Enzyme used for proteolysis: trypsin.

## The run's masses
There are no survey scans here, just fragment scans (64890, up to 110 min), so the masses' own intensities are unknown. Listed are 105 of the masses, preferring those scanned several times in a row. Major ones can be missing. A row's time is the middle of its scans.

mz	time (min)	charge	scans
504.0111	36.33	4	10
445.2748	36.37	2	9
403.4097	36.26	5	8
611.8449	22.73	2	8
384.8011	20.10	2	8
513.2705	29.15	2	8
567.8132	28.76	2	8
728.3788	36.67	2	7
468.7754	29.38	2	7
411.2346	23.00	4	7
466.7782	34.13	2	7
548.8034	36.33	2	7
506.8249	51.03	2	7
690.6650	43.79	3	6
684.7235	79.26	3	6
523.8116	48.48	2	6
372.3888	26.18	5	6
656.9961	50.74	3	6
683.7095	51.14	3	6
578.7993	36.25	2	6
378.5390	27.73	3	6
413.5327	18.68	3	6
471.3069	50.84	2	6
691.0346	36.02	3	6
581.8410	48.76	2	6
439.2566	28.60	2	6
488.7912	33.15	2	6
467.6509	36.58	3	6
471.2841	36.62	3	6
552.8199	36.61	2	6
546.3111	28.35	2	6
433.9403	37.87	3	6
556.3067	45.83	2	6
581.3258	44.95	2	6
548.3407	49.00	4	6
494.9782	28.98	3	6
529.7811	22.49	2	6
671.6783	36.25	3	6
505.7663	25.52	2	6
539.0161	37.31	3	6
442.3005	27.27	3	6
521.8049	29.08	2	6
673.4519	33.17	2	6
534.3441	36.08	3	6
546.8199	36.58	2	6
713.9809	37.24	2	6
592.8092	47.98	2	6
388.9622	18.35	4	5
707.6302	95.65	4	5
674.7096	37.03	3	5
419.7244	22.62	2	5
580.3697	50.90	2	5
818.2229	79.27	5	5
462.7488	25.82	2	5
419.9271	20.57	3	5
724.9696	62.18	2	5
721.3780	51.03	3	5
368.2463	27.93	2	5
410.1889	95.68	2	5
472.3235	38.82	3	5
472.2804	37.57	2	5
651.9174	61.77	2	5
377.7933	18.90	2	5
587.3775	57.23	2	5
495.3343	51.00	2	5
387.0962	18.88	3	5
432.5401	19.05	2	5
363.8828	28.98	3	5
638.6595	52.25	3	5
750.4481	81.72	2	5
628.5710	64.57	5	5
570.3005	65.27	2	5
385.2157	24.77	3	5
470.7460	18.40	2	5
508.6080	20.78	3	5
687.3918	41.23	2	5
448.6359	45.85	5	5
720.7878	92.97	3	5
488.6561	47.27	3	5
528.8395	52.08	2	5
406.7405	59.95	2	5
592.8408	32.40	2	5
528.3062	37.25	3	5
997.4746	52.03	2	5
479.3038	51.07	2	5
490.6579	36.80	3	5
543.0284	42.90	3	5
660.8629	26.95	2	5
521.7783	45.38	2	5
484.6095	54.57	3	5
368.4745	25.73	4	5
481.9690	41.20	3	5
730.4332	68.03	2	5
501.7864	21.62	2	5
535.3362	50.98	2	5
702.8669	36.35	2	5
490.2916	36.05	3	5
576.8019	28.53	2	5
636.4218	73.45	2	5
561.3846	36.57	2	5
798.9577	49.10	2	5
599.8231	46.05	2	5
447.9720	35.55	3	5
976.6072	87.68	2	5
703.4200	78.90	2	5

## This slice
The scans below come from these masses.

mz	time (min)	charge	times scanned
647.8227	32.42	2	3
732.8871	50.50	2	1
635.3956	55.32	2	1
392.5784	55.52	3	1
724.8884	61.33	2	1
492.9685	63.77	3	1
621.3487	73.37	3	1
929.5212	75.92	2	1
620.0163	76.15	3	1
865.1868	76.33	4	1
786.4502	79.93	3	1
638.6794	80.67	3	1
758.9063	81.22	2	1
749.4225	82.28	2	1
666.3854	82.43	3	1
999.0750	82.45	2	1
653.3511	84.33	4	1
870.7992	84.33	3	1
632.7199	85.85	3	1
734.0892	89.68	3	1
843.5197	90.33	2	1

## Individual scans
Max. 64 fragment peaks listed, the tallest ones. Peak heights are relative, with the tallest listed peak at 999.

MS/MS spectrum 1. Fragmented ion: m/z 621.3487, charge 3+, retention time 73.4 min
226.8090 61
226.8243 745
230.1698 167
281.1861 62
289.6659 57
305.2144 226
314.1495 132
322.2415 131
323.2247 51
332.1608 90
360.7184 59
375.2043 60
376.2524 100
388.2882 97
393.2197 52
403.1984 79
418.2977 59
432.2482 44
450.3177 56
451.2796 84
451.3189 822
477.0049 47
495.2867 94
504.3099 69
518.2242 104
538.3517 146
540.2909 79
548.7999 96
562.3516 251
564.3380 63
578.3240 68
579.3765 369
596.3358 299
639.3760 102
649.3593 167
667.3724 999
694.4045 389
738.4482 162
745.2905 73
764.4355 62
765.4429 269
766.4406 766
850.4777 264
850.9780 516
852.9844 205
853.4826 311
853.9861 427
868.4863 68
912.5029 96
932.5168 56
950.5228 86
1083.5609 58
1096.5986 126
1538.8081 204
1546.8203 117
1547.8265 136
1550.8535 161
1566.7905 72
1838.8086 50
Fragment assignments:
mz,ion
305.2144,cleaved tag
314.1495,internal PSF-H2O
332.1608,internal PSF
403.1984,internal PSFA
451.3189,y1
495.2867,b1
518.2242,internal PSFAD
540.2909,y7-NH3++
548.7999,y7++
562.3516,y2-NH3
578.3240,b2-H2O
579.3765,y2
596.3358,b2
639.3760,a3
649.3593,b3-H2O
667.3724,b3
694.4045,y3
738.4482,a4
765.4429,y4
766.4406,b4
912.5029,y5
932.5168,b6-H2O
950.5228,b6
1096.5986,y7
Peptide candidates: {"[TMTpro]-W[Trp->Kynurenin]TAVPSFADQK[TMTpro]": "90%"}

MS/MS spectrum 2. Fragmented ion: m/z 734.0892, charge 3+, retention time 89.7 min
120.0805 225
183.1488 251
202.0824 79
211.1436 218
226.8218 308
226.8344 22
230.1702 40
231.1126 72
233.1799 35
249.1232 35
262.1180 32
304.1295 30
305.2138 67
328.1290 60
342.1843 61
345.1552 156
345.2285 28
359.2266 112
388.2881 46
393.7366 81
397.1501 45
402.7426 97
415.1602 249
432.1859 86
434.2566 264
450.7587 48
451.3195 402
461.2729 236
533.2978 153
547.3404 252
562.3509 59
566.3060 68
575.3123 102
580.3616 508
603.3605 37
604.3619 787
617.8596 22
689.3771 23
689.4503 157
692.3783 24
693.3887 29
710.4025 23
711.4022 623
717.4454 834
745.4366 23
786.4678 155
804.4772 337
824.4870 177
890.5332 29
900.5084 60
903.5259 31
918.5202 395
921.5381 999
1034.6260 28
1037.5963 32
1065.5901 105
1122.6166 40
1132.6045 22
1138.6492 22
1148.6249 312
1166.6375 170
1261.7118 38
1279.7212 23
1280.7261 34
Fragment assignments:
mz,ion
120.0805,immonium F
183.1488,internal IP-CO
202.0824,internal SN
211.1436,internal IP
231.1126,internal FT-H2O
249.1232,internal FT
262.1180,internal NF
305.2138,cleaved tag
342.1843,internal PLM
434.2566,b1
451.3195,y1
461.2729,y5++
547.3404,b2
562.3509,y2-H2O
580.3616,y2
604.3619,b3
689.4503,a4
693.3887,y3-H2O
711.4022,y3
717.4454,b4
786.4678,b5-H2O
804.4772,b5
824.4870,y4
900.5084,b6-H2O
903.5259,y5-H2O
918.5202,b6
921.5381,y5
1034.6260,y6
1037.5963,a7
1065.5901,b7
1138.6492,a8
1148.6249,b8-H2O
1166.6375,b8
1261.7118,b9-H2O
1279.7212,b9
1280.7261,b9 isotope
Peptide candidates: {"[TMTpro]-EIGISNFTIPLMEK[TMTpro]": "99%"}

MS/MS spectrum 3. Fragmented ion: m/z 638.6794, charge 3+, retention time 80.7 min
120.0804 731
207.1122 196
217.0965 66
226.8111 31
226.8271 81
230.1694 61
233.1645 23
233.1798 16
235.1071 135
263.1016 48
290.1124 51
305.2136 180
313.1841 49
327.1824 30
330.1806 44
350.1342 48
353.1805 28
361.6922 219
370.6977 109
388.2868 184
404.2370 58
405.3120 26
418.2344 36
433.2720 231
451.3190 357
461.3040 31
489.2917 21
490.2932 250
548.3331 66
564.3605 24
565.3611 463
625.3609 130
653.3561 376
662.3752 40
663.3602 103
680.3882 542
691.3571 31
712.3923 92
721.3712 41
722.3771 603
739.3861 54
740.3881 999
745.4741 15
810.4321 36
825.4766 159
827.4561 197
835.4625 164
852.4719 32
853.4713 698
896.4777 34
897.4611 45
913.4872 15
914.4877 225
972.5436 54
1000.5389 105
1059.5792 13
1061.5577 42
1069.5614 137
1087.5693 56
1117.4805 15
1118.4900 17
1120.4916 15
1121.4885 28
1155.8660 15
Fragment assignments:
mz,ion
120.0804,immonium F
207.1122,internal FS-CO
217.0965,internal FS-H2O
235.1071,internal FS
263.1016,internal FD
305.2136,cleaved tag
350.1342,internal SFD
433.2720,b1
451.3190,y1
490.2932,b2
548.3331,y2-NH3
565.3611,y2
625.3609,a3
653.3561,b3
662.3752,y3-H2O
663.3602,y3-NH3
680.3882,y3
712.3923,a4
722.3771,b4-H2O
740.3881,b4
810.4321,y4-NH3
825.4766,a5
827.4561,y4
835.4625,b5-H2O
853.4713,b5
896.4777,y5-H2O
897.4611,y5-NH3
914.4877,y5
972.5436,a6
1000.5389,b6
1059.5792,a7
1061.5577,y6
1069.5614,b7-H2O
1087.5693,b7
Peptide candidates: {"[TMTpro]-QGYSLFSFDNK[TMTpro]": "99%"}

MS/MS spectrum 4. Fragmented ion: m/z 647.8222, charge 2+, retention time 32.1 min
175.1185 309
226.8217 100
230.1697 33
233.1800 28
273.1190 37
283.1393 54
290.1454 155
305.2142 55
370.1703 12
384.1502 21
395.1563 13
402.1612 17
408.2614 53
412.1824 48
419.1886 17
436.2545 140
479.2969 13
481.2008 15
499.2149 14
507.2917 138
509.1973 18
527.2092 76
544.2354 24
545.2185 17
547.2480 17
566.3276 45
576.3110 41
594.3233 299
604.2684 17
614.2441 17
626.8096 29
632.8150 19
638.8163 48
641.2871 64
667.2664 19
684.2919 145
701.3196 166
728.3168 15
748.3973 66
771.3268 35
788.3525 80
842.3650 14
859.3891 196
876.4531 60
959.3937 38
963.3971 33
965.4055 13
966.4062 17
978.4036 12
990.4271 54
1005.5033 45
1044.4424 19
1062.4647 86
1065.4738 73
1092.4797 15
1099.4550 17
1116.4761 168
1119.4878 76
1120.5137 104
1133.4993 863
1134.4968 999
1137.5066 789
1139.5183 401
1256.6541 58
Fragment assignments:
mz,ion
175.1185,y1
273.1190,y2-NH3
283.1393,internal PGQ
290.1454,y2
305.2142,cleaved tag
370.1703,internal SPGQ
402.1612,y3-NH3
408.2614,a1
412.1824,internal PGQE
419.1886,y3
436.2545,b1
479.2969,a2
507.2917,b2
527.2092,internal PGQED
547.2480,y4
566.3276,a3
576.3110,b3-H2O
594.3233,b3
604.2684,y5
638.8163,prec-H2O++
684.2919,y6-NH3
701.3196,y6
748.3973,b5
771.3268,y7-NH3
788.3525,y7
842.3650,y8-NH3
859.3891,y8
876.4531,b6
1005.5033,b7
Peptide candidates: {"[TMTpro]-MASPGQEDR": "99%"}

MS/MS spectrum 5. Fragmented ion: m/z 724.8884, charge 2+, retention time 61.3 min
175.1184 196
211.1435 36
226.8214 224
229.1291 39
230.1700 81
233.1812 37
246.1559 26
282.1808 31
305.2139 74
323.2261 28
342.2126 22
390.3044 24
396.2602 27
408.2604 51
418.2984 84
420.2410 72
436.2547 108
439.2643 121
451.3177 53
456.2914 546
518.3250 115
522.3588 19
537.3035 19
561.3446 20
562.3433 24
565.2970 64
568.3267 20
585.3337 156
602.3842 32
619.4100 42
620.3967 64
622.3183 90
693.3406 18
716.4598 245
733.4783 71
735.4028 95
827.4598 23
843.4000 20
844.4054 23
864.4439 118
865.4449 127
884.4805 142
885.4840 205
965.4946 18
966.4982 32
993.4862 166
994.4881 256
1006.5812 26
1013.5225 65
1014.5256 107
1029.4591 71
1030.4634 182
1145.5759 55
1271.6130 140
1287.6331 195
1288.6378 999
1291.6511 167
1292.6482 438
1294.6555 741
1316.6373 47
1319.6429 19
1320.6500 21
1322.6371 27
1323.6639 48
Fragment assignments:
mz,ion
175.1184,y1
229.1291,y2-NH3
246.1559,y2
282.1808,internal PLA
305.2139,cleaved tag
342.2126,y3-NH3
408.2604,a1
436.2547,b1
439.2643,y4-NH3
456.2914,y4
537.3035,a2
565.2970,b2
585.3337,y5
622.3183,b3
735.4028,b4
827.4598,y7
864.4439,b5
865.4449,b5 isotope
884.4805,y8
965.4946,a6
993.4862,b6
1013.5225,y9
Peptide candidates: {"[TMTpro]-MEGIEEPLAR": "99%"}
Probably mixed in: [TMTpro]-ITTLPPAK[TMTpro] (2+), giving y1 451.3177, y2 522.3588, y3 619.4100, b3 620.3967, y4 716.4598, b4 733.4783

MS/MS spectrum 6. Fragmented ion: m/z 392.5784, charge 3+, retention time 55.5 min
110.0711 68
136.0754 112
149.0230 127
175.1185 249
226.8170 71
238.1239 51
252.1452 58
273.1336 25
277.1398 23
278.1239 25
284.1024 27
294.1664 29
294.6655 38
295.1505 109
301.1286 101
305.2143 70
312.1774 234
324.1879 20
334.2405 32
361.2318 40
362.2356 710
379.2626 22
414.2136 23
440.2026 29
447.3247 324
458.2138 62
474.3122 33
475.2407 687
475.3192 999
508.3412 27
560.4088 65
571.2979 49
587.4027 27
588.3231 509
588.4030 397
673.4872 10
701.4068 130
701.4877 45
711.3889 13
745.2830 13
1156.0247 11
Fragment assignments:
mz,ion
110.0711,immonium H
136.0754,immonium Y
175.1185,y1
238.1239,y3++
273.1336,internal YH-CO
294.1664,y2-H2O
294.6655,y4++
295.1505,y2-NH3
301.1286,internal YH
305.2143,cleaved tag
312.1774,y2
334.2405,a1
362.2356,b1
414.2136,internal LYH
447.3247,a2
458.2138,y3-NH3
475.2407,y3
475.3192,b2
560.4088,a3
571.2979,y4-NH3
588.3231,y4
588.4030,b3
673.4872,a4
701.4068,y5
701.4877,b4
Peptide candidates: {"[TMTpro]-GILLYHR": "99%"}

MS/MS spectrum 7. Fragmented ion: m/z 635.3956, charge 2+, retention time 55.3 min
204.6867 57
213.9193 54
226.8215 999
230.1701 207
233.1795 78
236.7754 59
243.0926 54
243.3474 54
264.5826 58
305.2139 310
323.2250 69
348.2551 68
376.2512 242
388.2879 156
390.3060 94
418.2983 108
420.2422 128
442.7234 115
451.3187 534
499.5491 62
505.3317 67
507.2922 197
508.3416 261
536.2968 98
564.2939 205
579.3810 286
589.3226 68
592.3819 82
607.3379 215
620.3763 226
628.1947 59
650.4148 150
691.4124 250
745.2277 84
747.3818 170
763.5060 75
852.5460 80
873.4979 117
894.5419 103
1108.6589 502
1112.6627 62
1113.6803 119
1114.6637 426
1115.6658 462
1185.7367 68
Fragment assignments:
mz,ion
305.2139,cleaved tag
348.2551,a1
376.2512,b1
451.3187,y1
507.2922,b2
508.3416,y2
579.3810,y3
592.3819,a3
620.3763,b3
650.4148,y4
691.4124,b4
763.5060,y5
894.5419,y6
Peptide candidates: {"[TMTpro]-AMLAAGK[TMTpro]": "99%"}

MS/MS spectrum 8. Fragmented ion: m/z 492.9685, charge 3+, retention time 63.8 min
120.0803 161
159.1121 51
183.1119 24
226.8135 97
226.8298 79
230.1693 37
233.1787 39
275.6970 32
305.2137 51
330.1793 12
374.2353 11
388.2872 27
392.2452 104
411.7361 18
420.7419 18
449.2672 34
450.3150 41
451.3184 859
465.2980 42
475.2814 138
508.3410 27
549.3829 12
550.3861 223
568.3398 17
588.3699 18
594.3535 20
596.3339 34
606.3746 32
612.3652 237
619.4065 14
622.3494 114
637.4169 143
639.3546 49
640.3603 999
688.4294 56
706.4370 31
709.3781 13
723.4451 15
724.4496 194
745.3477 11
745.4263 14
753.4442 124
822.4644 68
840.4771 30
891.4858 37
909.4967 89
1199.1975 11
Fragment assignments:
mz,ion
120.0803,immonium F
275.6970,y2++
305.2137,cleaved tag
392.2452,b1
451.3184,y1
465.2980,a2
475.2814,b2-H2O
550.3861,y2
612.3652,a3
619.4065,y3-H2O
622.3494,b3-H2O
637.4169,y3
640.3603,b3
706.4370,y4-H2O
724.4496,y4
753.4442,b4
822.4644,b5-H2O
840.4771,b5
909.4967,b6-H2O
Peptide candidates: {"[TMTpro]-STFISSVK[TMTpro]": "99%"}

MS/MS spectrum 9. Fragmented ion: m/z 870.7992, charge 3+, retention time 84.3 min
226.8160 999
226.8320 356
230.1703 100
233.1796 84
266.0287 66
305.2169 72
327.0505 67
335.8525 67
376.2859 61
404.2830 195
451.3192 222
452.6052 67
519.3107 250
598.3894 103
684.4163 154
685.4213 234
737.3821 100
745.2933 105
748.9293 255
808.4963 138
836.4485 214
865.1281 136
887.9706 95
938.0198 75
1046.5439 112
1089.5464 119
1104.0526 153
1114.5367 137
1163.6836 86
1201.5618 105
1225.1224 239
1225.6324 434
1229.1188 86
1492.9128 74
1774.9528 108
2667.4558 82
Fragment assignments:
mz,ion
305.2169,cleaved tag
376.2859,a1
404.2830,b1
451.3192,y1
519.3107,b2
737.3821,b4
748.9293,y10++
808.4963,y4
836.4485,b5
865.1281,prec-NH3+++
887.9706,y12++
1046.5439,y15++
1104.0526,y16++
1114.5367,b7
1163.6836,y7
1201.5618,b8
1774.9528,y12
Peptide candidates: {"[TMTpro]-VDMSVYDSFVNQISNRK[TMTpro]": "99%"}

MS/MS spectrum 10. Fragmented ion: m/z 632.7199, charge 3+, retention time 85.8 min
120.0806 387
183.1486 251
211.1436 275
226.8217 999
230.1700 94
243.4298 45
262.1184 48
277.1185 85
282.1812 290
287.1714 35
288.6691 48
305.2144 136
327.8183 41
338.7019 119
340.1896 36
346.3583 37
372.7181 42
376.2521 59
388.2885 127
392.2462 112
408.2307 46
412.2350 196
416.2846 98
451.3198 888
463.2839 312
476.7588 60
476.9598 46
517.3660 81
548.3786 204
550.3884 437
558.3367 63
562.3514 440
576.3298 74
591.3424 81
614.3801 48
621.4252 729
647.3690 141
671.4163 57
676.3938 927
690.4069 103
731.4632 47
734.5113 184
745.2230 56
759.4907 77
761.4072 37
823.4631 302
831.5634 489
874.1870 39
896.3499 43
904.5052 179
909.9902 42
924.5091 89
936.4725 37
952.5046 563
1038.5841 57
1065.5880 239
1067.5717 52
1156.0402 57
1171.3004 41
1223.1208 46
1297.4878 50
Fragment assignments:
mz,ion
120.0806,immonium F
183.1486,internal LP-CO
211.1436,internal LP
262.1184,internal NF
277.1185,internal FE
282.1812,internal PLA
305.2144,cleaved tag
340.1896,internal ELP
392.2462,b1
416.2846,y5++
451.3198,y1
463.2839,b2
550.3884,y2
562.3514,b3
621.4252,y3
676.3938,b4
734.5113,y4
823.4631,b5
831.5634,y5
924.5091,a6
952.5046,b6
1065.5880,b7
Peptide candidates: {"[TMTpro]-SAVNFELPLAVK[TMTpro]": "99%"}

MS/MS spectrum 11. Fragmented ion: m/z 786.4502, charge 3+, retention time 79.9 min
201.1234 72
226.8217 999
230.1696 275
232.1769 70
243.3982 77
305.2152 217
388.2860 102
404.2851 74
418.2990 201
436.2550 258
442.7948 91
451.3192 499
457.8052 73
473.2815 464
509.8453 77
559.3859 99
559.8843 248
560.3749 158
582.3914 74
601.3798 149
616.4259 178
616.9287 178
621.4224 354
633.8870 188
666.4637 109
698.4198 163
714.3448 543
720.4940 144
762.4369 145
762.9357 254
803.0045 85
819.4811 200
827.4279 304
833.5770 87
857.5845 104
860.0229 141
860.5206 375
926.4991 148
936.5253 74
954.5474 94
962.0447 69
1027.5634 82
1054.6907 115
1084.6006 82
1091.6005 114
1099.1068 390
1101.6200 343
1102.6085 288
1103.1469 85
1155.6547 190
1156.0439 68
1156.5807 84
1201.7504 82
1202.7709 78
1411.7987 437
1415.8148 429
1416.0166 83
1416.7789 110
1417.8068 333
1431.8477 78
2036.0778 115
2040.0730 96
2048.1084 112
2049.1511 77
Fragment assignments:
mz,ion
305.2152,cleaved tag
436.2550,b1
451.3192,y1
601.3798,y5++
714.3448,b3
827.4279,b4
926.4991,b5
1054.6907,y4
1156.5807,b7
1201.7504,y5
1431.8477,y7
Peptide candidates: {"[TMTpro]-MYDIVTEFNGK[TMTpro]K[TMTpro]": "99%"}

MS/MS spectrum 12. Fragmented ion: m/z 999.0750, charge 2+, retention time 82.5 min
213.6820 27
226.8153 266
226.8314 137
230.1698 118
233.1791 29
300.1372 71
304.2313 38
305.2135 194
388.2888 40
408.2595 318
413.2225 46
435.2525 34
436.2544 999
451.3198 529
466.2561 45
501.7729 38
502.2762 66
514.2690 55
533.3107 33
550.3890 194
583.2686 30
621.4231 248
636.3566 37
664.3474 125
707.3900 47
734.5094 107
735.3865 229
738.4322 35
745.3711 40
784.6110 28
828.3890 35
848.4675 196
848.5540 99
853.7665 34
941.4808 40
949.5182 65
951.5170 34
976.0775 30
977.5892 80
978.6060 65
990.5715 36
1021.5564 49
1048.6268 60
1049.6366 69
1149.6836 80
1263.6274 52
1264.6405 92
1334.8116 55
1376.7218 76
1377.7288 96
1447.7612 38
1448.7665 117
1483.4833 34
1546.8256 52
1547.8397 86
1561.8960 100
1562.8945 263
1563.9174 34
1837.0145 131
Fragment assignments:
mz,ion
300.1372,internal PMA
305.2135,cleaved tag
408.2595,a1
413.2225,internal PMAI
436.2544,b1
451.3198,y1
514.2690,internal PMAIT
533.3107,b2
550.3890,y2
621.4231,y3
636.3566,a3
664.3474,b3
707.3900,a4
734.5094,y4
735.3865,b4
848.4675,b5
848.5540,y5
949.5182,b6
977.5892,y6
990.5715,prec-NH3++
1048.6268,y7
1049.6366,y7 isotope
1149.6836,y8
1263.6274,b9
1376.7218,b10
1377.7288,b10 isotope
1447.7612,b11
1546.8256,b12
1547.8397,b12 isotope
1561.8960,y12
Peptide candidates: {"[TMTpro]-MPMAITAENLAVK[TMTpro]": "99%"}

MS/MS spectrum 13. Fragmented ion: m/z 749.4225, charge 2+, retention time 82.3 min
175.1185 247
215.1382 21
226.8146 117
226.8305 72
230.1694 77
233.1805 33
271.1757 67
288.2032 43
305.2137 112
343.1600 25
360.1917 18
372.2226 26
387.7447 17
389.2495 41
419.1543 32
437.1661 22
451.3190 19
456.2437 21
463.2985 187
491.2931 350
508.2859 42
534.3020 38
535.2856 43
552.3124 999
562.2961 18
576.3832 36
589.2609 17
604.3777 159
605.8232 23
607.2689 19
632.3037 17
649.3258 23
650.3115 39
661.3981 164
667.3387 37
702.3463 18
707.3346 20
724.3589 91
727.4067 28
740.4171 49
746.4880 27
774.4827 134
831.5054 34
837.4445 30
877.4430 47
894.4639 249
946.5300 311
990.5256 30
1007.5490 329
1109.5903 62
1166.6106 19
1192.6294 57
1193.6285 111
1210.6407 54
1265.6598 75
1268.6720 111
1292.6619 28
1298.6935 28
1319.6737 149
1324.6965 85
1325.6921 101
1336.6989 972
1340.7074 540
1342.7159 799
Fragment assignments:
mz,ion
175.1185,y1
215.1382,internal TI
271.1757,y2-NH3
288.2032,y2
305.2137,cleaved tag
343.1600,internal GIGD
372.2226,y3-NH3
389.2495,y3
437.1661,internal GDYT
463.2985,a1
491.2931,b1
534.3020,y4-H2O
535.2856,y4-NH3
552.3124,y4
576.3832,a2
604.3777,b2
649.3258,y5-H2O
650.3115,y5-NH3
661.3981,b3
667.3387,y5
707.3346,y6-NH3
724.3589,y6
740.4171,prec-H2O++
746.4880,a4
774.4827,b4
831.5054,b5
837.4445,y7
877.4430,y8-NH3
894.4639,y8
946.5300,b6
990.5256,y9-NH3
1007.5490,y9
1109.5903,b7
1192.6294,b8-H2O
1210.6407,b8
Peptide candidates: {"[TMTpro]-WIGIGDYTIR": "99%"}

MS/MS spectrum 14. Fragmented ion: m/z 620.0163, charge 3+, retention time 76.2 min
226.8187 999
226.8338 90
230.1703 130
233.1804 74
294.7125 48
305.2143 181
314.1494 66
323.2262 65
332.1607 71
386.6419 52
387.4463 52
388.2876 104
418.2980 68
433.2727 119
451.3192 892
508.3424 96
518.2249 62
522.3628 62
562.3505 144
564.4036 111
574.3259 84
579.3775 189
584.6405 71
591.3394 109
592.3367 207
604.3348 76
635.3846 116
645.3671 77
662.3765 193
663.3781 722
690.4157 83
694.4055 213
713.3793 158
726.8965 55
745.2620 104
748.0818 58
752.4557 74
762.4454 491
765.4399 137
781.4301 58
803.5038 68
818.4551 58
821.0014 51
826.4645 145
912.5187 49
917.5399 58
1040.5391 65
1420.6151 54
Against scan 1, the neutral mass is about 4.00 Da lighter. Recurring here: that scan's y1, y2, y3 and y4. Moved by the same mass: that scan's b2 to 592.3367, b3 to 663.3781, b4 to 762.4454.
Fragment assignments:
mz,ion
305.2143,cleaved tag
314.1494,internal PSF-H2O
332.1607,internal PSF
451.3192,y1
518.2249,internal PSFAD
562.3505,y2-NH3
574.3259,b2-H2O
579.3775,y2
592.3367,b2
635.3846,a3
645.3671,b3-H2O
663.3781,b3
694.4055,y3
762.4454,b4
765.4399,y4
Peptide candidates: {"[TMTpro]-WTAVPSFADQK[TMTpro]": "99%"}

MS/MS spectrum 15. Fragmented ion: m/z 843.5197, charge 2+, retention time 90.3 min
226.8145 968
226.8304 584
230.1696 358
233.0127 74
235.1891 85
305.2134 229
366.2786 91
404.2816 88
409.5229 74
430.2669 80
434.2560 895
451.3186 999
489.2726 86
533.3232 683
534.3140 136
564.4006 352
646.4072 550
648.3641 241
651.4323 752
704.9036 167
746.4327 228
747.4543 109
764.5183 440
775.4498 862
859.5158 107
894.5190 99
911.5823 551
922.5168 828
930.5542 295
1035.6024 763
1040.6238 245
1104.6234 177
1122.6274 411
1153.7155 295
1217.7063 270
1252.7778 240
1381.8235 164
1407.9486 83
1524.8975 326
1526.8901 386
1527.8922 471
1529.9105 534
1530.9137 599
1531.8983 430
Fragment assignments:
mz,ion
305.2134,cleaved tag
434.2560,b1
451.3186,y1
489.2726,internal VLEF
533.3232,b2
564.4006,y2
646.4072,b3
651.4323,y3
747.4543,a4
764.5183,y4
775.4498,b4
894.5190,a5
911.5823,y5
922.5168,b5
1035.6024,b6
1040.6238,y6
1104.6234,b7-H2O
1122.6274,b7
1153.7155,y7
1217.7063,b8-H2O
1252.7778,y8
Peptide candidates: {"[TMTpro]-EVLEFLSLK[TMTpro]": "95%"}

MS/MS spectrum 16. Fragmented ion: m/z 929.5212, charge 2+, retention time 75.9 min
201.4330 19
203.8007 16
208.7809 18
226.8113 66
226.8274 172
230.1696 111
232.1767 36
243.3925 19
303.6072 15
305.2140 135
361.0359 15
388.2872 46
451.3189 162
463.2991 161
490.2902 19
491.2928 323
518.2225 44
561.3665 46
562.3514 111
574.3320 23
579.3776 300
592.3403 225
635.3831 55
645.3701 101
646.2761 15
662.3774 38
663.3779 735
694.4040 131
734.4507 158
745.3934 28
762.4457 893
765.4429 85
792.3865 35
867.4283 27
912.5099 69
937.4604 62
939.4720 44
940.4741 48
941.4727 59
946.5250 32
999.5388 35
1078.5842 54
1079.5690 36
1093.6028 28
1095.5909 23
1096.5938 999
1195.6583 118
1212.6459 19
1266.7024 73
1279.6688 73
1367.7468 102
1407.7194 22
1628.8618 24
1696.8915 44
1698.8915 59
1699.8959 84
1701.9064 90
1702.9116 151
Same neutral mass as scan 14, in a different charge state and at about the same time. Recurring here: that scan's b2, b3, b4, y1, y2, y3 and y4.
Fragment assignments:
mz,ion
305.2140,cleaved tag
451.3189,y1
463.2991,a1
491.2928,b1
518.2225,internal PSFAD
561.3665,y2-H2O
562.3514,y2-NH3
574.3320,b2-H2O
579.3776,y2
592.3403,b2
635.3831,a3
645.3701,b3-H2O
663.3779,b3
694.4040,y3
734.4507,a4
762.4457,b4
765.4429,y4
912.5099,y5
946.5250,b6
999.5388,y6
1078.5842,y7-H2O
1079.5690,y7-NH3
1093.6028,b7
1096.5938,y7
1195.6583,y8
1266.7024,y9
1279.6688,b9
1367.7468,y10
1407.7194,b10
Peptide candidates: {"[TMTpro]-WTAVPSFADQK[TMTpro]": "99%"}

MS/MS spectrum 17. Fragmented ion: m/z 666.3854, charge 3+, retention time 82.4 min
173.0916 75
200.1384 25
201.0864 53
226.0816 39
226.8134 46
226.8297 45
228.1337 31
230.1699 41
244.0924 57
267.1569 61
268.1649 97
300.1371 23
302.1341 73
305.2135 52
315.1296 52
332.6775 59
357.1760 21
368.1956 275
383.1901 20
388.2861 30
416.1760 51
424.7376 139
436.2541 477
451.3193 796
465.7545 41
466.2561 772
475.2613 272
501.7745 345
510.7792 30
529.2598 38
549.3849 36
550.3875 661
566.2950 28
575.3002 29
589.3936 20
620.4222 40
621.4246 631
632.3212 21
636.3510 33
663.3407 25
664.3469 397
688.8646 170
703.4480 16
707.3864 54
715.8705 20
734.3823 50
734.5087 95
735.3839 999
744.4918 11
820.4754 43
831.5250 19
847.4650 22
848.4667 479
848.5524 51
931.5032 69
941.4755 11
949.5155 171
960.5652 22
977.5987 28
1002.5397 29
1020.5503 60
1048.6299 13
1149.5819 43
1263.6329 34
Same neutral mass as scan 12, at another charge and at about the same time. Shared peaks include that scan's b9, y1, y2, y3, y4, y5, y6 and y7.
Fragment assignments:
mz,ion
173.0916,internal TA
200.1384,internal NL-CO
201.0864,internal AE
226.0816,internal EN-H2O
228.1337,internal NL
244.0924,internal EN
300.1371,internal PMA
302.1341,internal TAE
305.2135,cleaved tag
315.1296,internal AEN
357.1760,internal ENL
416.1760,internal TAEN
436.2541,b1
451.3193,y1
550.3875,y2
621.4246,y3
636.3510,a3
664.3469,b3
707.3864,a4
734.5087,y4
735.3839,b4
820.4754,a5
831.5250,y5-NH3
848.4667,b5
848.5524,y5
931.5032,b6-H2O
949.5155,b6
960.5652,y6-NH3
977.5987,y6
1002.5397,b7-H2O
1020.5503,b7
1048.6299,y7
1263.6329,b9
Peptide candidates: {"[TMTpro]-MPMAITAENLAVK[TMTpro]": "99%"}

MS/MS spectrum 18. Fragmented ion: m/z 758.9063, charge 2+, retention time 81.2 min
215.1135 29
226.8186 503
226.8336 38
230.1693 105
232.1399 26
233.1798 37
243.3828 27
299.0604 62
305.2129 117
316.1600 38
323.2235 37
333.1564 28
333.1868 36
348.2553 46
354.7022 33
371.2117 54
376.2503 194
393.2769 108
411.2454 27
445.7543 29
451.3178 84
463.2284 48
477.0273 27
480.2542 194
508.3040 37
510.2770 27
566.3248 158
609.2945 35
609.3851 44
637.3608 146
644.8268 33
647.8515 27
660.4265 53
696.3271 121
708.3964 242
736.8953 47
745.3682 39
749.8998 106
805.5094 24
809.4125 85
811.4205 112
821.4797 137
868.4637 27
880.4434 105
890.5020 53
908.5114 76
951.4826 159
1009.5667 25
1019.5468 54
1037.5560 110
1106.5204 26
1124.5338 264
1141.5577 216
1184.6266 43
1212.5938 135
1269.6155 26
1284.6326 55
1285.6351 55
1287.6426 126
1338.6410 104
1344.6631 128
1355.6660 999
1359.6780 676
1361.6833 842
Fragment assignments:
mz,ion
215.1135,y2-NH3
232.1399,y2
305.2129,cleaved tag
316.1600,y3-NH3
333.1564,internal W[Trp->Kynurenin]AA
333.1868,y3
348.2553,a1
376.2503,b1
463.2284,y4-NH3
480.2542,y4
566.3248,b2
609.2945,y5
637.3608,b3
696.3271,y6
708.3964,b4
749.8998,prec-H2O++
809.4125,y7
821.4797,b5
880.4434,y8
890.5020,b6-H2O
908.5114,b6
951.4826,y9
1019.5468,b7-H2O
1037.5560,b7
1124.5338,y10-NH3
1141.5577,y10
1184.6266,b8
Peptide candidates: {"[TMTpro]-AW[Trp->Kynurenin]AALSEFTGR": "90%"}

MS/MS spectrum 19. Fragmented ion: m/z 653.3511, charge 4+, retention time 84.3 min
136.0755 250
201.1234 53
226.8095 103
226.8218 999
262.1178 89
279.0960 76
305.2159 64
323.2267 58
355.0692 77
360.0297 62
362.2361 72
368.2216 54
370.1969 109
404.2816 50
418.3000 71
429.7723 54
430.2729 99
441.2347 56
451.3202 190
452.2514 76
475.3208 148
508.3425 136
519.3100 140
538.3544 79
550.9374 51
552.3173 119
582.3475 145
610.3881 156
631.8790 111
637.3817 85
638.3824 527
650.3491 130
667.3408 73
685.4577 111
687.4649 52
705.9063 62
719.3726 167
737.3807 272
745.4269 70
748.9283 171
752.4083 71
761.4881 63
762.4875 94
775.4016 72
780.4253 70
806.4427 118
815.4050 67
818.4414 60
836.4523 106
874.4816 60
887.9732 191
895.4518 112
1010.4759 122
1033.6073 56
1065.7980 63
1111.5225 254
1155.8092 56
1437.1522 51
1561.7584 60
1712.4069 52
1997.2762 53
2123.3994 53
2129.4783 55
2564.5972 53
Same neutral mass as scan 9, in a different charge state and at about the same time. Recurring here: scan 9's b1, b2, b4, b5, y1, y10++ and y12++.
Fragment assignments:
mz,ion
136.0755,immonium Y
305.2159,cleaved tag
404.2816,b1
451.3202,y1
519.3100,b2
582.3475,y7++
631.8790,y8++
650.3491,b3
719.3726,b4-H2O
737.3807,b4
748.9283,y10++
806.4427,y11++
818.4414,b5-H2O
836.4523,b5
887.9732,y12++
1561.7584,b11
Peptide candidates: {"[TMTpro]-VDMSVYDSFVNQISNRK[TMTpro]": "99%"}

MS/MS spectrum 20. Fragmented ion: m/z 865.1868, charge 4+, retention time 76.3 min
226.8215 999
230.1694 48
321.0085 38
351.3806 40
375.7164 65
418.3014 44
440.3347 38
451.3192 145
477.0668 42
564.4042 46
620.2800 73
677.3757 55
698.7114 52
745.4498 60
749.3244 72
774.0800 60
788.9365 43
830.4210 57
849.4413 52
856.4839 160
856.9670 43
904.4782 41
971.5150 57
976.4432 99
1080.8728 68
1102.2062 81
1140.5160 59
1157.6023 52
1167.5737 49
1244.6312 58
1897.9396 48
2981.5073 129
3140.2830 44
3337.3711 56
Fragment assignments: none made
Peptide candidates: not identified

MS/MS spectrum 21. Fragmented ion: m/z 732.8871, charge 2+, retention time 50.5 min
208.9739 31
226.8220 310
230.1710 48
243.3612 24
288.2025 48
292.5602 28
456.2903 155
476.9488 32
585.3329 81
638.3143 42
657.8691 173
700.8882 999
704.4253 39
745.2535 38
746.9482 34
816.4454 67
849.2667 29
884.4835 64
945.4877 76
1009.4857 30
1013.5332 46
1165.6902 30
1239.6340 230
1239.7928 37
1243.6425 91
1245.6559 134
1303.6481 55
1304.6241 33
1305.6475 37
Compared with scan 5, the neutral mass is about 16.00 Da heavier. Recurring here: scan 5's y4, y5, y8 and y9. Shifted by that mass: that scan's b3 to 638.3143, b6 to 1009.4857.
Fragment assignments:
mz,ion
456.2903,y4
585.3329,y5
638.3143,b3
700.8882,prec-CH4SO++
816.4454,b5-CH4SO
884.4835,y8
945.4877,b6-CH4SO
1009.4857,b6
1013.5332,y9
Peptide candidates: {"[TMTpro]-M[Oxidation]EGIEEPLAR": "90%"}

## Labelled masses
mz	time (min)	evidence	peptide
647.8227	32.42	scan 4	[TMTpro]-MASPGQEDR
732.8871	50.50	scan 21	[TMTpro]-M[Oxidation]EGIEEPLAR
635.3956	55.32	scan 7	[TMTpro]-AMLAAGK[TMTpro]
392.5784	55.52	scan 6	[TMTpro]-GILLYHR
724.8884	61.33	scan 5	[TMTpro]-MEGIEEPLAR
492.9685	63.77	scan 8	[TMTpro]-STFISSVK[TMTpro]
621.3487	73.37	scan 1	[TMTpro]-W[Trp->Kynurenin]TAVPSFADQK[TMTpro]
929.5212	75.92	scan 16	[TMTpro]-WTAVPSFADQK[TMTpro]
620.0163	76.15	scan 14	[TMTpro]-WTAVPSFADQK[TMTpro]
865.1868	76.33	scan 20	no label
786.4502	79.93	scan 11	[TMTpro]-MYDIVTEFNGK[TMTpro]K[TMTpro]
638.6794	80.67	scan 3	[TMTpro]-QGYSLFSFDNK[TMTpro]
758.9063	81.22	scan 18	[TMTpro]-AW[Trp->Kynurenin]AALSEFTGR
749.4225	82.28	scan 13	[TMTpro]-WIGIGDYTIR
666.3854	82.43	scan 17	[TMTpro]-MPMAITAENLAVK[TMTpro]
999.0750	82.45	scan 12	[TMTpro]-MPMAITAENLAVK[TMTpro]
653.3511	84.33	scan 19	[TMTpro]-VDMSVYDSFVNQISNRK[TMTpro]
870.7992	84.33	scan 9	[TMTpro]-VDMSVYDSFVNQISNRK[TMTpro]
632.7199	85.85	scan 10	[TMTpro]-SAVNFELPLAVK[TMTpro]
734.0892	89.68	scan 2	[TMTpro]-EIGISNFTIPLMEK[TMTpro]
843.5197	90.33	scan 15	[TMTpro]-EVLEFLSLK[TMTpro]